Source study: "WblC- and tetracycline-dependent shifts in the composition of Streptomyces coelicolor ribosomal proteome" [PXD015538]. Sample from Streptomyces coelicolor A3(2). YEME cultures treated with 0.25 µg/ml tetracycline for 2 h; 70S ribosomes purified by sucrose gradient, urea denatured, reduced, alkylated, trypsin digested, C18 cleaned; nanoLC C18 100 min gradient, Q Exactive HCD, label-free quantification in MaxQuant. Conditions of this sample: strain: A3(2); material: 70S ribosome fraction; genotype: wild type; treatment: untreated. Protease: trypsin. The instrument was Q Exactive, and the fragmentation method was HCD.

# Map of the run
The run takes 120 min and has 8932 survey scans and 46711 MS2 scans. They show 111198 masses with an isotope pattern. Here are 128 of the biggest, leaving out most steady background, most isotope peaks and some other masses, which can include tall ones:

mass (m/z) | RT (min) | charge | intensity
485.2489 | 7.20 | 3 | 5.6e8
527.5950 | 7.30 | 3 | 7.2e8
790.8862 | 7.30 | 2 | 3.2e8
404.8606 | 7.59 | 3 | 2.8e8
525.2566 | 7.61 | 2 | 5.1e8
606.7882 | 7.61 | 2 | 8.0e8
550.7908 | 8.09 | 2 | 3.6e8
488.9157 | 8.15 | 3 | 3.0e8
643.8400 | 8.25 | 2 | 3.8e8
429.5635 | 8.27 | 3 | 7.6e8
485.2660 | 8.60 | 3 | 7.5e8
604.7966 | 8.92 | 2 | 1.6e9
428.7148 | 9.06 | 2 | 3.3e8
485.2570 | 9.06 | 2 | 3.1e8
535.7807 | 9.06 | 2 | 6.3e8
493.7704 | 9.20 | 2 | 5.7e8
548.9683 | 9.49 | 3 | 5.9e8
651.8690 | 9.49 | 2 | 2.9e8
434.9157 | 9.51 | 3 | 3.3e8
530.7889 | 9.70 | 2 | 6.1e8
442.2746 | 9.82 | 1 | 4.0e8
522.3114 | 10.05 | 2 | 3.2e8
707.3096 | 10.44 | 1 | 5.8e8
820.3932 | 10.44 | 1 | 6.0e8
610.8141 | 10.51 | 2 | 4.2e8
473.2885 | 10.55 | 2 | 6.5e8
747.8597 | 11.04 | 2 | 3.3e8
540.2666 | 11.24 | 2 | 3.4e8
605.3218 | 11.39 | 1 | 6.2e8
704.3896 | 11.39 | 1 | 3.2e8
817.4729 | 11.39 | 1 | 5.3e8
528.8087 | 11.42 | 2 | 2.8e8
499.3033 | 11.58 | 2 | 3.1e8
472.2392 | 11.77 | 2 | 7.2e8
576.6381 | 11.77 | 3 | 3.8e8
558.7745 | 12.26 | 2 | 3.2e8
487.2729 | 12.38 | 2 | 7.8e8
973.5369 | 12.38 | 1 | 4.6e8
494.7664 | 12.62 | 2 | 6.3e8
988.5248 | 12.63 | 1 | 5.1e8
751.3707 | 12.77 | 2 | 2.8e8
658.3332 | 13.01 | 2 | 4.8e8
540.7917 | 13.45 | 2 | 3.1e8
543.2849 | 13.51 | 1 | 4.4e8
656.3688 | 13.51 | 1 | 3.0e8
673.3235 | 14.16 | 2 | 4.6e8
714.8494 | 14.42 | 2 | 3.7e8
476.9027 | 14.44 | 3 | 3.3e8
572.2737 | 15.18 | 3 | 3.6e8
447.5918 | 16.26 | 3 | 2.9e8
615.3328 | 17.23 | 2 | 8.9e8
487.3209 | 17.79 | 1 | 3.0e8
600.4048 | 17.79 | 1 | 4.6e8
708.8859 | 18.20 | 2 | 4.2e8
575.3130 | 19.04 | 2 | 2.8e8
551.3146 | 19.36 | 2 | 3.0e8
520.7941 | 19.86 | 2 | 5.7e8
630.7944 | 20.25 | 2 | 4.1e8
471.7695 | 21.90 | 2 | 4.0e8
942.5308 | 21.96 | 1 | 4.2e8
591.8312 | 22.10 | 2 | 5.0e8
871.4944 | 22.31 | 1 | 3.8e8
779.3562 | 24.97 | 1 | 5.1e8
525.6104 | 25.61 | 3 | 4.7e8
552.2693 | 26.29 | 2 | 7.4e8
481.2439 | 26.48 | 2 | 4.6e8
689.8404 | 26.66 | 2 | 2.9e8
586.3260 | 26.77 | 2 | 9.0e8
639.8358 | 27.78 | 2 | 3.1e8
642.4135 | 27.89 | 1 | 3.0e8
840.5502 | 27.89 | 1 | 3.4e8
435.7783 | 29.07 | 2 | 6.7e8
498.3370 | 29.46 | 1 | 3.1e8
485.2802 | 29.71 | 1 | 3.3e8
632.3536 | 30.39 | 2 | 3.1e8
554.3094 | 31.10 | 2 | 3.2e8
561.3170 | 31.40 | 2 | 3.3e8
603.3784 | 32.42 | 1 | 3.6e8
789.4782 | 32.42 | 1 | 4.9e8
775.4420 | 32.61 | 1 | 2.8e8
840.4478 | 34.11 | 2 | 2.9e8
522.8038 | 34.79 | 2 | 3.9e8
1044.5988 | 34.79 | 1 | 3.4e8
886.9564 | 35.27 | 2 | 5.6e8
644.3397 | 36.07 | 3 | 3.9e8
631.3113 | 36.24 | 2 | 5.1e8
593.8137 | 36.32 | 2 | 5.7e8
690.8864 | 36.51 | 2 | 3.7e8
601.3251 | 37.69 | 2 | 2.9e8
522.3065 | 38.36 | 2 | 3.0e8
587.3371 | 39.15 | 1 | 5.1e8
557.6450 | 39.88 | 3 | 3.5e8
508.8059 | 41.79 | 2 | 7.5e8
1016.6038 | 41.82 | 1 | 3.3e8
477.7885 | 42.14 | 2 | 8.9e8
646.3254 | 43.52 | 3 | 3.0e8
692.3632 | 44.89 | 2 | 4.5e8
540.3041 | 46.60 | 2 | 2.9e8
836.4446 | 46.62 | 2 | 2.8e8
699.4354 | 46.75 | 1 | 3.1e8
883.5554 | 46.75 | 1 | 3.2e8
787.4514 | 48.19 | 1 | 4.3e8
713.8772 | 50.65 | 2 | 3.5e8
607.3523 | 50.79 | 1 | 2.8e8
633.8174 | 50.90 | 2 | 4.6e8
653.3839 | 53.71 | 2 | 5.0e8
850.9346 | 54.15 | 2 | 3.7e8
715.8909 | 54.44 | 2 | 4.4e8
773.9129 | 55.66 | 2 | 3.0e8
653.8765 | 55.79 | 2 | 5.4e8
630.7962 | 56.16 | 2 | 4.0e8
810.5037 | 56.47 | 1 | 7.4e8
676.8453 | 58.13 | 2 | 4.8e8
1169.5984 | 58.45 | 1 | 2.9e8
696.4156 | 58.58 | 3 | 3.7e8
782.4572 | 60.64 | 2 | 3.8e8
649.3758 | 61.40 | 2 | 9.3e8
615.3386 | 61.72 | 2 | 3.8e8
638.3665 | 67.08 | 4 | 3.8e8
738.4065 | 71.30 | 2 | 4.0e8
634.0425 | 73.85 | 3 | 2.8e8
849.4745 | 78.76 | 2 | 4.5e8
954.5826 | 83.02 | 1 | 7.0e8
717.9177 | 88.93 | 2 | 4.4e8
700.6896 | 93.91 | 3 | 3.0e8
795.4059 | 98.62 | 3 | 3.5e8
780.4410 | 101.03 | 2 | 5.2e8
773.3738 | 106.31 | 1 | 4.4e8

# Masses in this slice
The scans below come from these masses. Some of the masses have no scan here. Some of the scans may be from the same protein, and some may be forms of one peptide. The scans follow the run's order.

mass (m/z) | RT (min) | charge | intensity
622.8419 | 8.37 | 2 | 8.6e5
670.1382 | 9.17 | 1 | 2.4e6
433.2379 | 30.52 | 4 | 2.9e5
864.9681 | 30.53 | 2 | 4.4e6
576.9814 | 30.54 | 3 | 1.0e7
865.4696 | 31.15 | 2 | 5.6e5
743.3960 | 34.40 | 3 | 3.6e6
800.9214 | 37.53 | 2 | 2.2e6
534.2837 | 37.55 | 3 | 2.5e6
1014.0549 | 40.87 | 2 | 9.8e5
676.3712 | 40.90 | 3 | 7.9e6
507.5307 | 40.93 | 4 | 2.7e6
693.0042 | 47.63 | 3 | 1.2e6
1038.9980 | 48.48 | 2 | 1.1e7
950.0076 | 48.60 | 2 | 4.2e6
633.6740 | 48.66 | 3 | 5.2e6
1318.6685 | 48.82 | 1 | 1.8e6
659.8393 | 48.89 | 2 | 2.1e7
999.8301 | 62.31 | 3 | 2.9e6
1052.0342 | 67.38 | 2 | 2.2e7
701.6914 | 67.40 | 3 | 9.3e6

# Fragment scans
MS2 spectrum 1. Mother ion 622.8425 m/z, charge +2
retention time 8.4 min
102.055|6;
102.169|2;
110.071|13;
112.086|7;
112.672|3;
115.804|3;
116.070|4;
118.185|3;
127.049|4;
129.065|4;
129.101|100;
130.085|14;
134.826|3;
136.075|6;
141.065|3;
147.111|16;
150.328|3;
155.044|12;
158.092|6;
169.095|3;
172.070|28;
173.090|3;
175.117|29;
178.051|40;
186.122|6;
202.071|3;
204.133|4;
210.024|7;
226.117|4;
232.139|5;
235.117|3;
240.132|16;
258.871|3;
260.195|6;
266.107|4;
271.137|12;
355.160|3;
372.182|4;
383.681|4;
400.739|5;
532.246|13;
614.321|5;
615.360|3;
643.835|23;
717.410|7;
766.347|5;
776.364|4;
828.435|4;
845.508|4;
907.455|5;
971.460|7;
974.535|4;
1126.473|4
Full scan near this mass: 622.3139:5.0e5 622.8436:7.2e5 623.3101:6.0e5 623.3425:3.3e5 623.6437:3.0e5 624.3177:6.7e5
ID: GNVEKAKEELK (99%)
Source protein: Oligopeptide-binding lipoprotein (SCO5477, O86572)
Fragment ions:
102.055|6 imm. E;
102.169|2 none;
110.071|13 none;
112.086|7 none;
112.672|3 none;
115.804|3 none;
116.070|4 none;
118.185|3 none;
127.049|4 none;
129.065|4 none;
129.101|100 y1-H2O;
130.085|14 y1-NH3;
134.826|3 none;
136.075|6 none;
141.065|3 none;
147.111|16 y1;
150.328|3 none;
155.044|12 b2-NH3;
158.092|6 none;
169.095|3 none;
172.070|28 b2;
173.090|3 none;
175.117|29 none;
178.051|40 none;
186.122|6 none;
202.071|3 none;
204.133|4 none;
210.024|7 none;
226.117|4 none;
232.139|5 none;
235.117|3 none;
240.132|16 none;
258.871|3 none;
260.195|6 y2;
266.107|4 none;
271.137|12 b3;
355.160|3 none;
372.182|4 none;
383.681|4 none;
400.739|5 none;
532.246|13 none;
614.321|5 precursor-NH3++;
615.360|3 none;
643.835|23 none;
717.410|7 y6;
766.347|5 none;
776.364|4 none;
828.435|4 none;
845.508|4 y7;
907.455|5 none;
971.460|7 none;
974.535|4 y8;
1126.473|4 none

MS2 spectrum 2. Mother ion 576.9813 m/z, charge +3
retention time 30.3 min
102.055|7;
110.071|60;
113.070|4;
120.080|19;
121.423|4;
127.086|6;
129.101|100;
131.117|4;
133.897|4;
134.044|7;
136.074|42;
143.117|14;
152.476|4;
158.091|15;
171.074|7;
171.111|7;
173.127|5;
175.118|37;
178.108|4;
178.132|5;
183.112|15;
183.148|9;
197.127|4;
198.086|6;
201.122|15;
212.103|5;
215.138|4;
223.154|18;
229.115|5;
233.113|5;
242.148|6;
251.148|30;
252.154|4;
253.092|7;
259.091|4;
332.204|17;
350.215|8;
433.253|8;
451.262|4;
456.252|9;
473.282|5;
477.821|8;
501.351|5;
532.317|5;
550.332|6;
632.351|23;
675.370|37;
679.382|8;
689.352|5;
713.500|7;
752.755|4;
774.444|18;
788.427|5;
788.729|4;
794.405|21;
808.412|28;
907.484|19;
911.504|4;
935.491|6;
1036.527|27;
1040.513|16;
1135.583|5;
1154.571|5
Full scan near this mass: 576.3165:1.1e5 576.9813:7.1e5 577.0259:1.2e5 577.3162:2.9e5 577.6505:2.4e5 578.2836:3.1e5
ID: KAVLYGADHVSLQTAR (90%)
Source protein: Oligopeptide-binding lipoprotein (SCO5477, O86572)
Fragment ions:
102.055|7 none;
110.071|60 imm. H;
113.070|4 none;
120.080|19 none;
121.423|4 none;
127.086|6 none;
129.101|100 none;
131.117|4 none;
133.897|4 none;
134.044|7 none;
136.074|42 imm. Y;
143.117|14 none;
152.476|4 none;
158.091|15 y1-NH3;
171.074|7 none;
171.111|7 none;
173.127|5 none;
175.118|37 y1;
178.108|4 none;
178.132|5 none;
183.112|15 b2-NH3;
183.148|9 none;
197.127|4 none;
198.086|6 none;
201.122|15 none;
212.103|5 none;
215.138|4 none;
223.154|18 none;
229.115|5 none;
233.113|5 none;
242.148|6 none;
251.148|30 none;
252.154|4 none;
253.092|7 none;
259.091|4 none;
332.204|17 none;
350.215|8 none;
433.253|8 none;
451.262|4 none;
456.252|9 y8++;
473.282|5 none;
477.821|8 none;
501.351|5 none;
532.317|5 none;
550.332|6 none;
632.351|23 none;
675.370|37 y6;
679.382|8 none;
689.352|5 none;
713.500|7 none;
752.755|4 none;
774.444|18 y7;
788.427|5 none;
788.729|4 none;
794.405|21 none;
808.412|28 none;
907.484|19 none;
911.504|4 y8;
935.491|6 none;
1036.527|27 none;
1040.513|16 none;
1135.583|5 none;
1154.571|5 y11

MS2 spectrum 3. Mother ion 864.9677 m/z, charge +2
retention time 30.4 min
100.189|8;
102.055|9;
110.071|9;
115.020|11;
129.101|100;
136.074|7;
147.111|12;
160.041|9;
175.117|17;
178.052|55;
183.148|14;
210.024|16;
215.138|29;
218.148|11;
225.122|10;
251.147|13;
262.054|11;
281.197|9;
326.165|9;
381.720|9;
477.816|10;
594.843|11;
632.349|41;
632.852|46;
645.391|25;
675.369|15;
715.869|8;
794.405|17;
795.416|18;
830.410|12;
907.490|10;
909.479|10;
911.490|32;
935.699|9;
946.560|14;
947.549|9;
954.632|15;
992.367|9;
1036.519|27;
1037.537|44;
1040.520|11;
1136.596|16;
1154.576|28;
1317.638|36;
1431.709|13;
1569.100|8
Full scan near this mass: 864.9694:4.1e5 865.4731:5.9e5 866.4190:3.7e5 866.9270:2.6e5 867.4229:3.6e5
Same neutral mass as scan 2, in a different charge state and at about the same time. Shared peaks include scan 2's y1, y6, y8 and y11.
ID: KAVLYGADHVSLQTAR (90%)
Source protein: Oligopeptide-binding lipoprotein (SCO5477, O86572)
Fragment ions:
100.189|8 none;
102.055|9 none;
110.071|9 imm. H;
115.020|11 none;
129.101|100 none;
136.074|7 imm. Y;
147.111|12 none;
160.041|9 none;
175.117|17 y1;
178.052|55 none;
183.148|14 none;
210.024|16 none;
215.138|29 none;
218.148|11 none;
225.122|10 none;
251.147|13 none;
262.054|11 none;
281.197|9 b3-H2O;
326.165|9 none;
381.720|9 none;
477.816|10 none;
594.843|11 none;
632.349|41 none;
632.852|46 none;
645.391|25 none;
675.369|15 y6;
715.869|8 y13++;
794.405|17 none;
795.416|18 none;
830.410|12 none;
907.490|10 none;
909.479|10 none;
911.490|32 y8;
935.699|9 none;
946.560|14 none;
947.549|9 none;
954.632|15 none;
992.367|9 none;
1036.519|27 none;
1037.537|44 b10-NH3;
1040.520|11 none;
1136.596|16 none;
1154.576|28 y11;
1317.638|36 y12;
1431.709|13 none;
1569.100|8 none

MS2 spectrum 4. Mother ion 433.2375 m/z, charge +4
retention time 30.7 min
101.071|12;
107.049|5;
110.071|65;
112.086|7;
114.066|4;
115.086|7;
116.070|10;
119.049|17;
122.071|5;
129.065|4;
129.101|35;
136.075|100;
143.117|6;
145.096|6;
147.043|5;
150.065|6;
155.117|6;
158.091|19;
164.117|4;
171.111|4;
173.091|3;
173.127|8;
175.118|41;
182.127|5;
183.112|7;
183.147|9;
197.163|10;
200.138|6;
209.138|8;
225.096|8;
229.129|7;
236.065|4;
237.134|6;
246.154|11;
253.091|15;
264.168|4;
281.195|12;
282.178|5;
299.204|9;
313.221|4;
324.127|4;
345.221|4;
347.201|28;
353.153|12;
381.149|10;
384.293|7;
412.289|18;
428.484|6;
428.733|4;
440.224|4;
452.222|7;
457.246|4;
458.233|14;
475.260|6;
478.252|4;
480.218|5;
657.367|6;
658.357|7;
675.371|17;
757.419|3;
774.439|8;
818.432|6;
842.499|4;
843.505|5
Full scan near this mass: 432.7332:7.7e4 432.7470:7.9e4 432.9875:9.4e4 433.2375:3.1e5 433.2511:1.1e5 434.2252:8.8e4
ID: KAVLYGADHVSLQTAR selected as M+1 (99%)
Source protein: Oligopeptide-binding lipoprotein (SCO5477, O86572)
Fragment ions:
101.071|12 imm. Q;
107.049|5 none;
110.071|65 imm. H;
112.086|7 imm. R-NH3;
114.066|4 none;
115.086|7 none;
116.070|10 none;
119.049|17 none;
122.071|5 none;
129.065|4 internal GA;
129.101|35 none;
136.075|100 imm. Y;
143.117|6 internal AV-CO;
145.096|6 internal TA-CO;
147.043|5 none;
150.065|6 none;
155.117|6 none;
158.091|19 y1-NH3;
164.117|4 none;
171.111|4 internal AV;
173.091|3 internal TA;
173.127|8 none;
175.118|41 y1;
182.127|5 b2-H2O;
183.112|7 b2-NH3;
183.147|9 none;
197.163|10 none;
200.138|6 b2;
209.138|8 internal HV-CO;
225.096|8 internal DH-CO;
229.129|7 y2-NH3;
236.065|4 none;
237.134|6 internal HV;
246.154|11 y2;
253.091|15 internal DH;
264.168|4 none;
281.195|12 b3-H2O;
282.178|5 b3-NH3;
299.204|9 b3;
313.221|4 none;
324.127|4 internal ADH;
345.221|4 none;
347.201|28 y3;
353.153|12 none;
381.149|10 internal GADH;
384.293|7 a4;
412.289|18 b4;
428.484|6 precursor-H2O++++;
428.733|4 precursor-NH3++++;
440.224|4 none;
452.222|7 none;
457.246|4 y4-H2O;
458.233|14 y4-NH3;
475.260|6 y4;
478.252|4 b9++;
480.218|5 none;
657.367|6 y6-H2O;
658.357|7 none;
675.371|17 y6;
757.419|3 y7-NH3;
774.439|8 y7;
818.432|6 b8;
842.499|4 none;
843.505|5 none

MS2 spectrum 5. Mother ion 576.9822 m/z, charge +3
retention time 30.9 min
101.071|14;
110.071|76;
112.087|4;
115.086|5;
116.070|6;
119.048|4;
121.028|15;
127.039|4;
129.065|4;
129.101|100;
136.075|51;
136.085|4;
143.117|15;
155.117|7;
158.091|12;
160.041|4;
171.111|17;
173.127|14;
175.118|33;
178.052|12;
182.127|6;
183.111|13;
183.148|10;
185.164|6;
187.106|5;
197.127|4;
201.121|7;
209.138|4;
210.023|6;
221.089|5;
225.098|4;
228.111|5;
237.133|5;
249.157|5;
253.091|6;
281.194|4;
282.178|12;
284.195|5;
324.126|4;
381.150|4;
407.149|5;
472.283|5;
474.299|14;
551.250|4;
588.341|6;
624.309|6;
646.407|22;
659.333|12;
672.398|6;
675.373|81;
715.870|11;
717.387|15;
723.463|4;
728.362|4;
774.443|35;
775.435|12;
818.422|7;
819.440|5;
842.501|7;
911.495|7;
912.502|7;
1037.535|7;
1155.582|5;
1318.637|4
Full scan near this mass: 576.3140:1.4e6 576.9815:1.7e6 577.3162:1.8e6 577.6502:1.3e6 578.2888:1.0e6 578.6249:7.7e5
Same precursor as scan 2. The peaks in common include that scan's y1, y6, y7 and y8.
ID: KAVLYGADHVSLQTAR (90%)
Source protein: Oligopeptide-binding lipoprotein (SCO5477, O86572)
Fragment ions:
101.071|14 imm. Q;
110.071|76 imm. H;
112.087|4 imm. R-NH3;
115.086|5 none;
116.070|6 none;
119.048|4 none;
121.028|15 none;
127.039|4 none;
129.065|4 internal GA;
129.101|100 none;
136.075|51 imm. Y;
136.085|4 none;
143.117|15 internal AV-CO;
155.117|7 none;
158.091|12 y1-NH3;
160.041|4 none;
171.111|17 internal AV;
173.127|14 internal SL-CO;
175.118|33 y1;
178.052|12 none;
182.127|6 b2-H2O;
183.111|13 b2-NH3;
183.148|10 none;
185.164|6 none;
187.106|5 internal VS;
197.127|4 none;
201.121|7 internal SL;
209.138|4 internal HV-CO;
210.023|6 none;
221.089|5 internal YG;
225.098|4 internal DH-CO;
228.111|5 none;
237.133|5 internal HV;
249.157|5 none;
253.091|6 internal DH;
281.194|4 b3-H2O;
282.178|12 b3-NH3;
284.195|5 internal AVL;
324.126|4 internal ADH;
381.150|4 internal GADH;
407.149|5 none;
472.283|5 none;
474.299|14 none;
551.250|4 none;
588.341|6 y5;
624.309|6 none;
646.407|22 none;
659.333|12 y12++;
672.398|6 none;
675.373|81 y6;
715.870|11 y13++;
717.387|15 none;
723.463|4 none;
728.362|4 none;
774.443|35 y7;
775.435|12 none;
818.422|7 none;
819.440|5 none;
842.501|7 none;
911.495|7 y8;
912.502|7 y8 13C;
1037.535|7 b10-NH3;
1155.582|5 none;
1318.637|4 none

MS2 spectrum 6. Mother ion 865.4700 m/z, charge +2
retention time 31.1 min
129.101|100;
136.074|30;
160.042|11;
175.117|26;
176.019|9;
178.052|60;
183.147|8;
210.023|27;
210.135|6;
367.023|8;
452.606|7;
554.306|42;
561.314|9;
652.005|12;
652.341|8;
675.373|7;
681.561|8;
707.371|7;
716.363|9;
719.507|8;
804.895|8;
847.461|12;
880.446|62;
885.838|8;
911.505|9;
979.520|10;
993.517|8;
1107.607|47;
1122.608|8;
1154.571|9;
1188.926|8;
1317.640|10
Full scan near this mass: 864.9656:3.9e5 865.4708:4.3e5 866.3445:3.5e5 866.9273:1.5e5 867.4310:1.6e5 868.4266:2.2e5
ID: KAVLYGADHVSLQTAR selected as M+1 (90%)
Source protein: Oligopeptide-binding lipoprotein (SCO5477, O86572)
Fragment ions:
129.101|100 none;
136.074|30 imm. Y;
160.042|11 none;
175.117|26 y1;
176.019|9 none;
178.052|60 none;
183.147|8 none;
210.023|27 none;
210.135|6 none;
367.023|8 none;
452.606|7 none;
554.306|42 none;
561.314|9 none;
652.005|12 none;
652.341|8 none;
675.373|7 y6;
681.561|8 none;
707.371|7 none;
716.363|9 none;
719.507|8 none;
804.895|8 none;
847.461|12 none;
880.446|62 none;
885.838|8 none;
911.505|9 y8;
979.520|10 none;
993.517|8 none;
1107.607|47 none;
1122.608|8 none;
1154.571|9 y11;
1188.926|8 none;
1317.640|10 y12

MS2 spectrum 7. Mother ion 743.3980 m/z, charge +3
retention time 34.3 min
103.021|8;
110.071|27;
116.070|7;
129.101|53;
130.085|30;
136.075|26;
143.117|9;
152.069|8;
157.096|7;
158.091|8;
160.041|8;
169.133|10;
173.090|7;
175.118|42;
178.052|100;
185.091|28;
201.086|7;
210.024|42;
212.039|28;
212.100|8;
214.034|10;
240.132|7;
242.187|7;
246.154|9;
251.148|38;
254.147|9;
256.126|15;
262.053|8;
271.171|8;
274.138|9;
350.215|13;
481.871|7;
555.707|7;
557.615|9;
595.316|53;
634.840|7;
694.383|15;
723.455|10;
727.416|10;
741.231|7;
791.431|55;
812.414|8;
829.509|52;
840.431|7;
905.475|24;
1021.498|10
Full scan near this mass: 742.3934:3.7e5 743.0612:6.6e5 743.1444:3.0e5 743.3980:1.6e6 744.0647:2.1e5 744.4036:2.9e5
ID: TTALKEHKANLDNPVSGYIR selected as M+1 (90%)
Source protein: Oligopeptide-binding lipoprotein (SCO5477, O86572)
Fragment ions:
103.021|8 none;
110.071|27 imm. H;
116.070|7 none;
129.101|53 none;
130.085|30 none;
136.075|26 imm. Y;
143.117|9 none;
152.069|8 none;
157.096|7 none;
158.091|8 y1-NH3;
160.041|8 none;
169.133|10 none;
173.090|7 none;
175.118|42 y1;
178.052|100 none;
185.091|28 b2-H2O;
201.086|7 none;
210.024|42 none;
212.039|28 none;
212.100|8 none;
214.034|10 none;
240.132|7 none;
242.187|7 none;
246.154|9 none;
251.148|38 none;
254.147|9 none;
256.126|15 b3-H2O;
262.053|8 none;
271.171|8 y2-NH3;
274.138|9 b3;
350.215|13 none;
481.871|7 none;
555.707|7 none;
557.615|9 none;
595.316|53 y5;
634.840|7 none;
694.383|15 y6;
723.455|10 none;
727.416|10 none;
741.231|7 none;
791.431|55 y7;
812.414|8 none;
829.509|52 none;
840.431|7 none;
905.475|24 y8;
1021.498|10 none

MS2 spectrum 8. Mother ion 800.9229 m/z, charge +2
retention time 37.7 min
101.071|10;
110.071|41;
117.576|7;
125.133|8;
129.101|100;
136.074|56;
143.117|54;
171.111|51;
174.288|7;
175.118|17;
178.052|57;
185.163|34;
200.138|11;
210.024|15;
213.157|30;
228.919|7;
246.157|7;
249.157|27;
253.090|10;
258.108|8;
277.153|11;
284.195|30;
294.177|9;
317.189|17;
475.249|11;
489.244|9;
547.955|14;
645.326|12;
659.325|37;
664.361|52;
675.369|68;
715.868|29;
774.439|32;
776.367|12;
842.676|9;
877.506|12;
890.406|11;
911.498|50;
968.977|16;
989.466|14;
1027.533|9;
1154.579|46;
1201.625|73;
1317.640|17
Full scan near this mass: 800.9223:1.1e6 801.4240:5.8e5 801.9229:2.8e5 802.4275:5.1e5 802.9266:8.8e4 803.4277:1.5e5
Compared with scan 3, this peptide measures about 128.09 Da lighter. Shared peaks include that scan's y1, y6, y8, y11, y12 and y13++.
ID: AVLYGADHVSLQTAR (99%)
Source protein: Oligopeptide-binding lipoprotein (SCO5477, O86572)
Fragment ions:
101.071|10 imm. Q;
110.071|41 imm. H;
117.576|7 none;
125.133|8 none;
129.101|100 none;
136.074|56 imm. Y;
143.117|54 a2;
171.111|51 b2;
174.288|7 none;
175.118|17 y1;
178.052|57 none;
185.163|34 internal VL-CO;
200.138|11 none;
210.024|15 none;
213.157|30 internal VL;
228.919|7 none;
246.157|7 y2;
249.157|27 internal LY-CO;
253.090|10 internal DH;
258.108|8 none;
277.153|11 internal LY;
284.195|30 b3;
294.177|9 none;
317.189|17 none;
475.249|11 none;
489.244|9 none;
547.955|14 none;
645.326|12 none;
659.325|37 y12++;
664.361|52 none;
675.369|68 y6;
715.868|29 y13++;
774.439|32 y7;
776.367|12 none;
842.676|9 none;
877.506|12 none;
890.406|11 none;
911.498|50 y8;
968.977|16 none;
989.466|14 none;
1027.533|9 none;
1154.579|46 y11;
1201.625|73 none;
1317.640|17 y12

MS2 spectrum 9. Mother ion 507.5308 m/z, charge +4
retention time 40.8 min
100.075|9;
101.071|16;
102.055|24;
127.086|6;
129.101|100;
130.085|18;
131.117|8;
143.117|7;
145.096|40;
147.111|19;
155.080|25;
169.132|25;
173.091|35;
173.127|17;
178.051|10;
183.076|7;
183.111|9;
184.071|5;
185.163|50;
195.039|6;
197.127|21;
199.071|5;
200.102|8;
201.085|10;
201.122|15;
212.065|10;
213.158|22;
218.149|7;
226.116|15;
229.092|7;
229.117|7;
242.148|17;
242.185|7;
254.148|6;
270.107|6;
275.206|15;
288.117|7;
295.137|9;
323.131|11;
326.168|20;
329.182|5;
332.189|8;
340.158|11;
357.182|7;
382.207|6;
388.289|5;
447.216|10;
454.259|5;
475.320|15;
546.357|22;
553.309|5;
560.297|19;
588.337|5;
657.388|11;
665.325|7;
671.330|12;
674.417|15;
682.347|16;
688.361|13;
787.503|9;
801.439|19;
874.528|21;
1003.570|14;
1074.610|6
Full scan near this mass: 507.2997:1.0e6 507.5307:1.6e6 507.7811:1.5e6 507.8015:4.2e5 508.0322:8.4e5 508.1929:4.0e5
ID: NNKPVEVATAESLQASLKK (99%)
Source protein: Oligopeptide-binding lipoprotein (SCO5477, O86572)
Fragment ions:
100.075|9 none;
101.071|16 imm. Q;
102.055|24 imm. E;
127.086|6 none;
129.101|100 y1-H2O;
130.085|18 y1-NH3;
131.117|8 none;
143.117|7 none;
145.096|40 none;
147.111|19 y1;
155.080|25 none;
169.132|25 none;
173.091|35 none;
173.127|17 none;
178.051|10 none;
183.076|7 none;
183.111|9 none;
184.071|5 none;
185.163|50 none;
195.039|6 none;
197.127|21 none;
199.071|5 none;
200.102|8 none;
201.085|10 none;
201.122|15 none;
212.065|10 b2-NH3;
213.158|22 none;
218.149|7 none;
226.116|15 none;
229.092|7 b2;
229.117|7 none;
242.148|17 none;
242.185|7 none;
254.148|6 none;
270.107|6 internal AES-H2O;
275.206|15 y2;
288.117|7 internal AES;
295.137|9 none;
323.131|11 none;
326.168|20 internal PVE;
329.182|5 internal SLQ;
332.189|8 none;
340.158|11 b3-NH3;
357.182|7 b3;
382.207|6 b7-H2O++;
388.289|5 y3;
447.216|10 none;
454.259|5 none;
475.320|15 y4;
546.357|22 y5;
553.309|5 b5;
560.297|19 none;
588.337|5 y11++;
657.388|11 y6-NH3;
665.325|7 b6-NH3;
671.330|12 none;
674.417|15 y6;
682.347|16 b6;
688.361|13 none;
787.503|9 y7;
801.439|19 none;
874.528|21 y8;
1003.570|14 y9;
1074.610|6 y10
Apparently also in the isolation window: LVLQIDNAK [z=2] - b2 213.158, y2 218.149, y3 332.189, y4 447.216, y5 560.297, y6 688.361, y7 801.439

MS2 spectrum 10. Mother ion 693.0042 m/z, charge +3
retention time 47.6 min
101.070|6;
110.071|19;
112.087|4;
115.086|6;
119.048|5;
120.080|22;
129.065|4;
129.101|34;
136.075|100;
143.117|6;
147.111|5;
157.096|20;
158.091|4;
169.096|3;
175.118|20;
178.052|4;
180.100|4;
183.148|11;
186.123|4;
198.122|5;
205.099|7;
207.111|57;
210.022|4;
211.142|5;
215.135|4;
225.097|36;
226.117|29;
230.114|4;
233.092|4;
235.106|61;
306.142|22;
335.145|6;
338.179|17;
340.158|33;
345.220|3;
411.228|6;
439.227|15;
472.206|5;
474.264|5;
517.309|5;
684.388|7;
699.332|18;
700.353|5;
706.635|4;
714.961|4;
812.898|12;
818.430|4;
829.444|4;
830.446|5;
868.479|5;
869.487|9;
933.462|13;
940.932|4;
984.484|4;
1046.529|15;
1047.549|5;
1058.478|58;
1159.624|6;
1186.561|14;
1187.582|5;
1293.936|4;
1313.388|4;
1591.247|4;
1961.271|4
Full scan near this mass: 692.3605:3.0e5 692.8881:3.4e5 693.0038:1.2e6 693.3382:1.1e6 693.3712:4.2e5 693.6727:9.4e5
ID: YAAFPQNVKPFDNIHC(+57.02)R (99%)
Source protein: Oligopeptide-binding lipoprotein (SCO5477, O86572)
Fragment ions:
101.070|6 imm. Q;
110.071|19 imm. H;
112.087|4 imm. R-NH3;
115.086|6 none;
119.048|5 none;
120.080|22 imm. F;
129.065|4 none;
129.101|34 none;
136.075|100 imm. Y;
143.117|6 none;
147.111|5 none;
157.096|20 none;
158.091|4 y1-NH3;
169.096|3 none;
175.118|20 y1;
178.052|4 none;
180.100|4 none;
183.148|11 none;
186.123|4 none;
198.122|5 internal PQ-CO;
205.099|7 none;
207.111|57 a2;
210.022|4 none;
211.142|5 none;
215.135|4 none;
225.097|36 none;
226.117|29 internal PQ;
230.114|4 none;
233.092|4 none;
235.106|61 b2;
306.142|22 b3;
335.145|6 y2;
338.179|17 none;
340.158|33 internal PQN;
345.220|3 none;
411.228|6 none;
439.227|15 internal PQNV;
472.206|5 y3;
474.264|5 none;
517.309|5 none;
684.388|7 none;
699.332|18 y5;
700.353|5 y11++;
706.635|4 none;
714.961|4 none;
812.898|12 y13++;
818.430|4 none;
829.444|4 none;
830.446|5 none;
868.479|5 none;
869.487|9 none;
933.462|13 none;
940.932|4 none;
984.484|4 none;
1046.529|15 none;
1047.549|5 none;
1058.478|58 y8;
1159.624|6 none;
1186.561|14 y9;
1187.582|5 none;
1293.936|4 none;
1313.388|4 none;
1591.247|4 none;
1961.271|4 none

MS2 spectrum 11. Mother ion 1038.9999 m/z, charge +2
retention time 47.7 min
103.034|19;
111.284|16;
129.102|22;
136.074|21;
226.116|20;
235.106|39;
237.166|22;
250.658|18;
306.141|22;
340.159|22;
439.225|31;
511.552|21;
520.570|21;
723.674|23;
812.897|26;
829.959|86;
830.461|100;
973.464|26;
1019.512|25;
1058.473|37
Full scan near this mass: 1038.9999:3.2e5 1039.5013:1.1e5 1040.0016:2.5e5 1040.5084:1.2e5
Same neutral mass as scan 10, in a different charge state and at about the same time. Shared peaks include scan 10's b2, b3, y8 and y13++.
ID: YAAFPQNVKPFDNIHC(+57.02)R (90%)
Source protein: Oligopeptide-binding lipoprotein (SCO5477, O86572)
Fragment ions:
103.034|19 none;
111.284|16 none;
129.102|22 none;
136.074|21 imm. Y;
226.116|20 none;
235.106|39 b2;
237.166|22 none;
250.658|18 none;
306.141|22 b3;
340.159|22 internal PQN;
439.225|31 internal PQNV;
511.552|21 none;
520.570|21 none;
723.674|23 none;
812.897|26 y13++;
829.959|86 none;
830.461|100 none;
973.464|26 none;
1019.512|25 b9;
1058.473|37 y8

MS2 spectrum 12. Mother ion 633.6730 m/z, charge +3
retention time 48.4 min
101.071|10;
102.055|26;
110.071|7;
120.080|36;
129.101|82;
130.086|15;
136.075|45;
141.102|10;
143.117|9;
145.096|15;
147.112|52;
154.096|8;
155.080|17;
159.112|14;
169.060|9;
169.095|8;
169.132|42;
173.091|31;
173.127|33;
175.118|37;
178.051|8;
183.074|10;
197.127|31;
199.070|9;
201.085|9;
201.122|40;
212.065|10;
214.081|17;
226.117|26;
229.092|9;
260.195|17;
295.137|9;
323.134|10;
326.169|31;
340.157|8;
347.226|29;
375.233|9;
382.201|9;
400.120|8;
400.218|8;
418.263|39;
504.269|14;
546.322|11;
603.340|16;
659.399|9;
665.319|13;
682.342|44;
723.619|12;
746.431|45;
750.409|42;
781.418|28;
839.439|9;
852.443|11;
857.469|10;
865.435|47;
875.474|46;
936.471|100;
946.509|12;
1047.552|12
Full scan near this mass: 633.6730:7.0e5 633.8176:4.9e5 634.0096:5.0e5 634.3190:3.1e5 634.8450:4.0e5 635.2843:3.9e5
Relative to scan 9, the neutral mass is about 128.10 Da lighter. The peaks in common include that scan's b2, b6 and y1. Moved by the same mass: scan 9's y3 to 260.195 (y2 here), y4 to 347.226 (y3 here), y5 to 418.263 (y4 here), y6 to 546.322 (y5 here), y7 to 659.399 (y6 here).
ID: NNKPVEVATAESLQASLK (99%)
Source protein: Oligopeptide-binding lipoprotein (SCO5477, O86572)
Fragment ions:
101.071|10 imm. Q;
102.055|26 imm. E;
110.071|7 none;
120.080|36 none;
129.101|82 y1-H2O;
130.086|15 y1-NH3;
136.075|45 none;
141.102|10 none;
143.117|9 none;
145.096|15 internal AT-CO;
147.112|52 y1;
154.096|8 none;
155.080|17 internal AT-H2O;
159.112|14 none;
169.060|9 none;
169.095|8 none;
169.132|42 internal PV-CO;
173.091|31 internal AT;
173.127|33 none;
175.118|37 none;
178.051|8 none;
183.074|10 internal AE-H2O;
197.127|31 internal PV;
199.070|9 none;
201.085|9 internal AE;
201.122|40 y4-NH3++;
212.065|10 b2-NH3;
214.081|17 none;
226.117|26 none;
229.092|9 b2;
260.195|17 y2;
295.137|9 none;
323.134|10 none;
326.169|31 internal PVE;
340.157|8 b3-NH3;
347.226|29 y3;
375.233|9 none;
382.201|9 b7-H2O++;
400.120|8 none;
400.218|8 internal SLQA;
418.263|39 y4;
504.269|14 none;
546.322|11 y5;
603.340|16 none;
659.399|9 y6;
665.319|13 b6-NH3;
682.342|44 b6;
723.619|12 none;
746.431|45 y7;
750.409|42 none;
781.418|28 b7;
839.439|9 none;
852.443|11 b8;
857.469|10 y8-H2O;
865.435|47 none;
875.474|46 y8;
936.471|100 b9-NH3;
946.509|12 y9;
1047.552|12 y10

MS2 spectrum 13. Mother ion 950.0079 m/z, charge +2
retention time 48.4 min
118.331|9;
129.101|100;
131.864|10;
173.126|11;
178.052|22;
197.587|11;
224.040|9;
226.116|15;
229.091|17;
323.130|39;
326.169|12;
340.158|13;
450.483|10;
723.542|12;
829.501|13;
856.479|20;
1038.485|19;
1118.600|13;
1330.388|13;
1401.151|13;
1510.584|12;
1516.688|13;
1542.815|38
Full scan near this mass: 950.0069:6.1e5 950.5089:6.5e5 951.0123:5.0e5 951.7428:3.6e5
ID: NNKPVEVATAESLQASLK (60%)
Source protein: Oligopeptide-binding lipoprotein (SCO5477, O86572), if the peptide is right
Fragment ions:
118.331|9 none;
129.101|100 y1-H2O;
131.864|10 none;
173.126|11 none;
178.052|22 none;
197.587|11 none;
224.040|9 none;
226.116|15 none;
229.091|17 b2;
323.130|39 none;
326.169|12 none;
340.158|13 b3-NH3;
450.483|10 none;
723.542|12 none;
829.501|13 none;
856.479|20 none;
1038.485|19 none;
1118.600|13 y11;
1330.388|13 none;
1401.151|13 none;
1510.584|12 none;
1516.688|13 none;
1542.815|38 y15

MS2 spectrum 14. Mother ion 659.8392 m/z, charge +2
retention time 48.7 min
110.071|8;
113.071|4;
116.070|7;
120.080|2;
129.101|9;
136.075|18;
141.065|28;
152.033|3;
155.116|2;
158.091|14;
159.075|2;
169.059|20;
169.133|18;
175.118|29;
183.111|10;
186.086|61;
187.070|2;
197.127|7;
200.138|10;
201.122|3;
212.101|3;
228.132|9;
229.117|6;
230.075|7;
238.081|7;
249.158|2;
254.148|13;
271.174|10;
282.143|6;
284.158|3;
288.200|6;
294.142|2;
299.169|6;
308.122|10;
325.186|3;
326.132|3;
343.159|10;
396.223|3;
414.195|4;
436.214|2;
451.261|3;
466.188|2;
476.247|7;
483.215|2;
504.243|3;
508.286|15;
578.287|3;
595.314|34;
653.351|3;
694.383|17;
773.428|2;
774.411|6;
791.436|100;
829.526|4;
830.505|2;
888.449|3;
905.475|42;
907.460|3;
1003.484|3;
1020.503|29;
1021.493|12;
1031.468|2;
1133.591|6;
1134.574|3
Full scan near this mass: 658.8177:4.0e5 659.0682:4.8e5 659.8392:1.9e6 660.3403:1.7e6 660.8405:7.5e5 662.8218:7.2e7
ID: ANLDNPVSGYIR (99%)
Source protein: Oligopeptide-binding lipoprotein (SCO5477, O86572)
Fragment ions:
110.071|8 none;
113.071|4 none;
116.070|7 none;
120.080|2 none;
129.101|9 none;
136.075|18 imm. Y;
141.065|28 none;
152.033|3 none;
155.116|2 none;
158.091|14 a2;
159.075|2 none;
169.059|20 b2-NH3;
169.133|18 internal PV-CO;
175.118|29 y1;
183.111|10 none;
186.086|61 b2;
187.070|2 none;
197.127|7 internal PV;
200.138|10 internal NL-CO;
201.122|3 internal LD-CO;
212.101|3 internal NP;
228.132|9 internal NL;
229.117|6 internal LD;
230.075|7 internal DN;
238.081|7 none;
249.158|2 none;
254.148|13 none;
271.174|10 a3;
282.143|6 b3-NH3;
284.158|3 internal PVS;
288.200|6 y2;
294.142|2 none;
299.169|6 b3;
308.122|10 internal SGY;
325.186|3 none;
326.132|3 none;
343.159|10 internal NLD;
396.223|3 y7++;
414.195|4 b4;
436.214|2 none;
451.261|3 y3;
466.188|2 none;
476.247|7 none;
483.215|2 none;
504.243|3 internal PVSGY;
508.286|15 y4;
578.287|3 y5-NH3;
595.314|34 y5;
653.351|3 none;
694.383|17 y6;
773.428|2 y7-H2O;
774.411|6 y7-NH3;
791.436|100 y7;
829.526|4 none;
830.505|2 none;
888.449|3 y8-NH3;
905.475|42 y8;
907.460|3 none;
1003.484|3 y9-NH3;
1020.503|29 y9;
1021.493|12 none;
1031.468|2 b10;
1133.591|6 y10;
1134.574|3 none

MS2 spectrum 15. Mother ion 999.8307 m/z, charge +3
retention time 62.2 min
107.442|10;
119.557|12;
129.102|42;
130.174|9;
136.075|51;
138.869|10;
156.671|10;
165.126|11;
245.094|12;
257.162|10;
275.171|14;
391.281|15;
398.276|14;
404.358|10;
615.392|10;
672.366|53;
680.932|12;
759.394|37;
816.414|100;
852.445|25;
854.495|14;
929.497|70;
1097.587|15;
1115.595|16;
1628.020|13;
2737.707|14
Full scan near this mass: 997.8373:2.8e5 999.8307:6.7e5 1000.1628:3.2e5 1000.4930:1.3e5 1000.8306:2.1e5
ID: KVGIDVEIDQYDGSQYASVIGSPSNVQK selected as M+1 (90%)
Source protein: Oligopeptide-binding lipoprotein (SCO5477, O86572)
Fragment ions:
107.442|10 none;
119.557|12 none;
129.102|42 y1-H2O;
130.174|9 none;
136.075|51 imm. Y;
138.869|10 none;
156.671|10 none;
165.126|11 none;
245.094|12 none;
257.162|10 none;
275.171|14 y2;
391.281|15 none;
398.276|14 b4;
404.358|10 none;
615.392|10 none;
672.366|53 y6;
680.932|12 none;
759.394|37 y7;
816.414|100 y8;
852.445|25 none;
854.495|14 b8;
929.497|70 y9;
1097.587|15 b10;
1115.595|16 y11;
1628.020|13 none;
2737.707|14 none

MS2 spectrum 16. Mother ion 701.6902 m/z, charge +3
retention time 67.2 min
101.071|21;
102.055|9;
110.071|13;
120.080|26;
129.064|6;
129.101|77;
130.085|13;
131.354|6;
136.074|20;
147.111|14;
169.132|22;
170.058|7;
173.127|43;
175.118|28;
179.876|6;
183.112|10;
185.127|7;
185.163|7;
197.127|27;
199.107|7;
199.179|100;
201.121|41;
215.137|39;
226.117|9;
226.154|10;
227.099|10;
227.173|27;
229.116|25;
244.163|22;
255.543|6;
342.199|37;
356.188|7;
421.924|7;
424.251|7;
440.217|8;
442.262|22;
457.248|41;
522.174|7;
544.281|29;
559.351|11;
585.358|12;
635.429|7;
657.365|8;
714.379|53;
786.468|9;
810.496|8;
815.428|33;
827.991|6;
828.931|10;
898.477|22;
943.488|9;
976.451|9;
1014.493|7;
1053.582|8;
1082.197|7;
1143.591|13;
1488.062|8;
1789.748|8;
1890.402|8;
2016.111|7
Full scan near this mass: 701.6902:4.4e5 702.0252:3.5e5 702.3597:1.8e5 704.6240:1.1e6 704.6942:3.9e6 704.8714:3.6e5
ID: LIAGDYDIDLAQTGLSPQGR (90%)
Source protein: Oligopeptide-binding lipoprotein (SCO5477, O86572)
Fragment ions:
101.071|21 imm. Q;
102.055|9 none;
110.071|13 none;
120.080|26 none;
129.064|6 none;
129.101|77 none;
130.085|13 none;
131.354|6 none;
136.074|20 imm. Y;
147.111|14 none;
169.132|22 none;
170.058|7 none;
173.127|43 none;
175.118|28 y1;
179.876|6 none;
183.112|10 none;
185.127|7 none;
185.163|7 none;
197.127|27 none;
199.107|7 none;
199.179|100 a2;
201.121|41 none;
215.137|39 none;
226.117|9 none;
226.154|10 none;
227.099|10 none;
227.173|27 b2;
229.116|25 none;
244.163|22 none;
255.543|6 none;
342.199|37 internal IDL;
356.188|7 none;
421.924|7 none;
424.251|7 none;
440.217|8 y4-NH3;
442.262|22 none;
457.248|41 y4;
522.174|7 none;
544.281|29 y5;
559.351|11 none;
585.358|12 none;
635.429|7 none;
657.365|8 y6;
714.379|53 y7;
786.468|9 none;
810.496|8 none;
815.428|33 y8;
827.991|6 none;
828.931|10 none;
898.477|22 none;
943.488|9 y9;
976.451|9 b9;
1014.493|7 none;
1053.582|8 none;
1082.197|7 none;
1143.591|13 none;
1488.062|8 none;
1789.748|8 none;
1890.402|8 none;
2016.111|7 none

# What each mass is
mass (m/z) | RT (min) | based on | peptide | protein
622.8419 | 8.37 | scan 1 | GNVEKAKEELK | Oligopeptide-binding lipoprotein (O86572)
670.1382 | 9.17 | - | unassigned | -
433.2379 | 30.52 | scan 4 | KAVLYGADHVSLQTAR selected as M+1 | Oligopeptide-binding lipoprotein (O86572)
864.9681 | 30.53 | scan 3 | KAVLYGADHVSLQTAR | Oligopeptide-binding lipoprotein (O86572)
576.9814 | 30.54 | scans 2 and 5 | KAVLYGADHVSLQTAR | Oligopeptide-binding lipoprotein (O86572)
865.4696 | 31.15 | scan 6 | KAVLYGADHVSLQTAR selected as M+1 | Oligopeptide-binding lipoprotein (O86572)
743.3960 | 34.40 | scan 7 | TTALKEHKANLDNPVSGYIR selected as M+1 | Oligopeptide-binding lipoprotein (O86572)
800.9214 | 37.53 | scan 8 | AVLYGADHVSLQTAR | Oligopeptide-binding lipoprotein (O86572)
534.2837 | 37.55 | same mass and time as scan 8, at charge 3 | AVLYGADHVSLQTAR | Oligopeptide-binding lipoprotein (O86572)
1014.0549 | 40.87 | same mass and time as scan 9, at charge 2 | NNKPVEVATAESLQASLKK | Oligopeptide-binding lipoprotein (O86572)
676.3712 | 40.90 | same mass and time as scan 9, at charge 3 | NNKPVEVATAESLQASLKK | Oligopeptide-binding lipoprotein (O86572)
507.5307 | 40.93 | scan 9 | NNKPVEVATAESLQASLKK | Oligopeptide-binding lipoprotein (O86572)
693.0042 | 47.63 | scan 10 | YAAFPQNVKPFDNIHC(+57.02)R | Oligopeptide-binding lipoprotein (O86572)
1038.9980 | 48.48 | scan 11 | YAAFPQNVKPFDNIHC(+57.02)R | Oligopeptide-binding lipoprotein (O86572)
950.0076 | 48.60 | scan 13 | NNKPVEVATAESLQASLK (uncertain) | Oligopeptide-binding lipoprotein (O86572), if the peptide is right
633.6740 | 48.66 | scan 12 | NNKPVEVATAESLQASLK | Oligopeptide-binding lipoprotein (O86572)
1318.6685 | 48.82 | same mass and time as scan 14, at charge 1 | ANLDNPVSGYIR | Oligopeptide-binding lipoprotein (O86572)
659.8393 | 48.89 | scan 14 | ANLDNPVSGYIR | Oligopeptide-binding lipoprotein (O86572)
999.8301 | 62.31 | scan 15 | KVGIDVEIDQYDGSQYASVIGSPSNVQK selected as M+1 | Oligopeptide-binding lipoprotein (O86572)
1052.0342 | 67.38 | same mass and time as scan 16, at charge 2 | LIAGDYDIDLAQTGLSPQGR | Oligopeptide-binding lipoprotein (O86572)
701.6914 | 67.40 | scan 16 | LIAGDYDIDLAQTGLSPQGR | Oligopeptide-binding lipoprotein (O86572)

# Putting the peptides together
- Scans 1, 2, 3, 4, 5, 6, 7, 8, 9, 10, 11, 12, 14, 15 and 16: 10 peptides of Oligopeptide-binding lipoprotein (SCO5477, O86572). These scans cover residues 299-371, 409-419 and 435-480 of its 600 residues. Scan 13 may belong here too.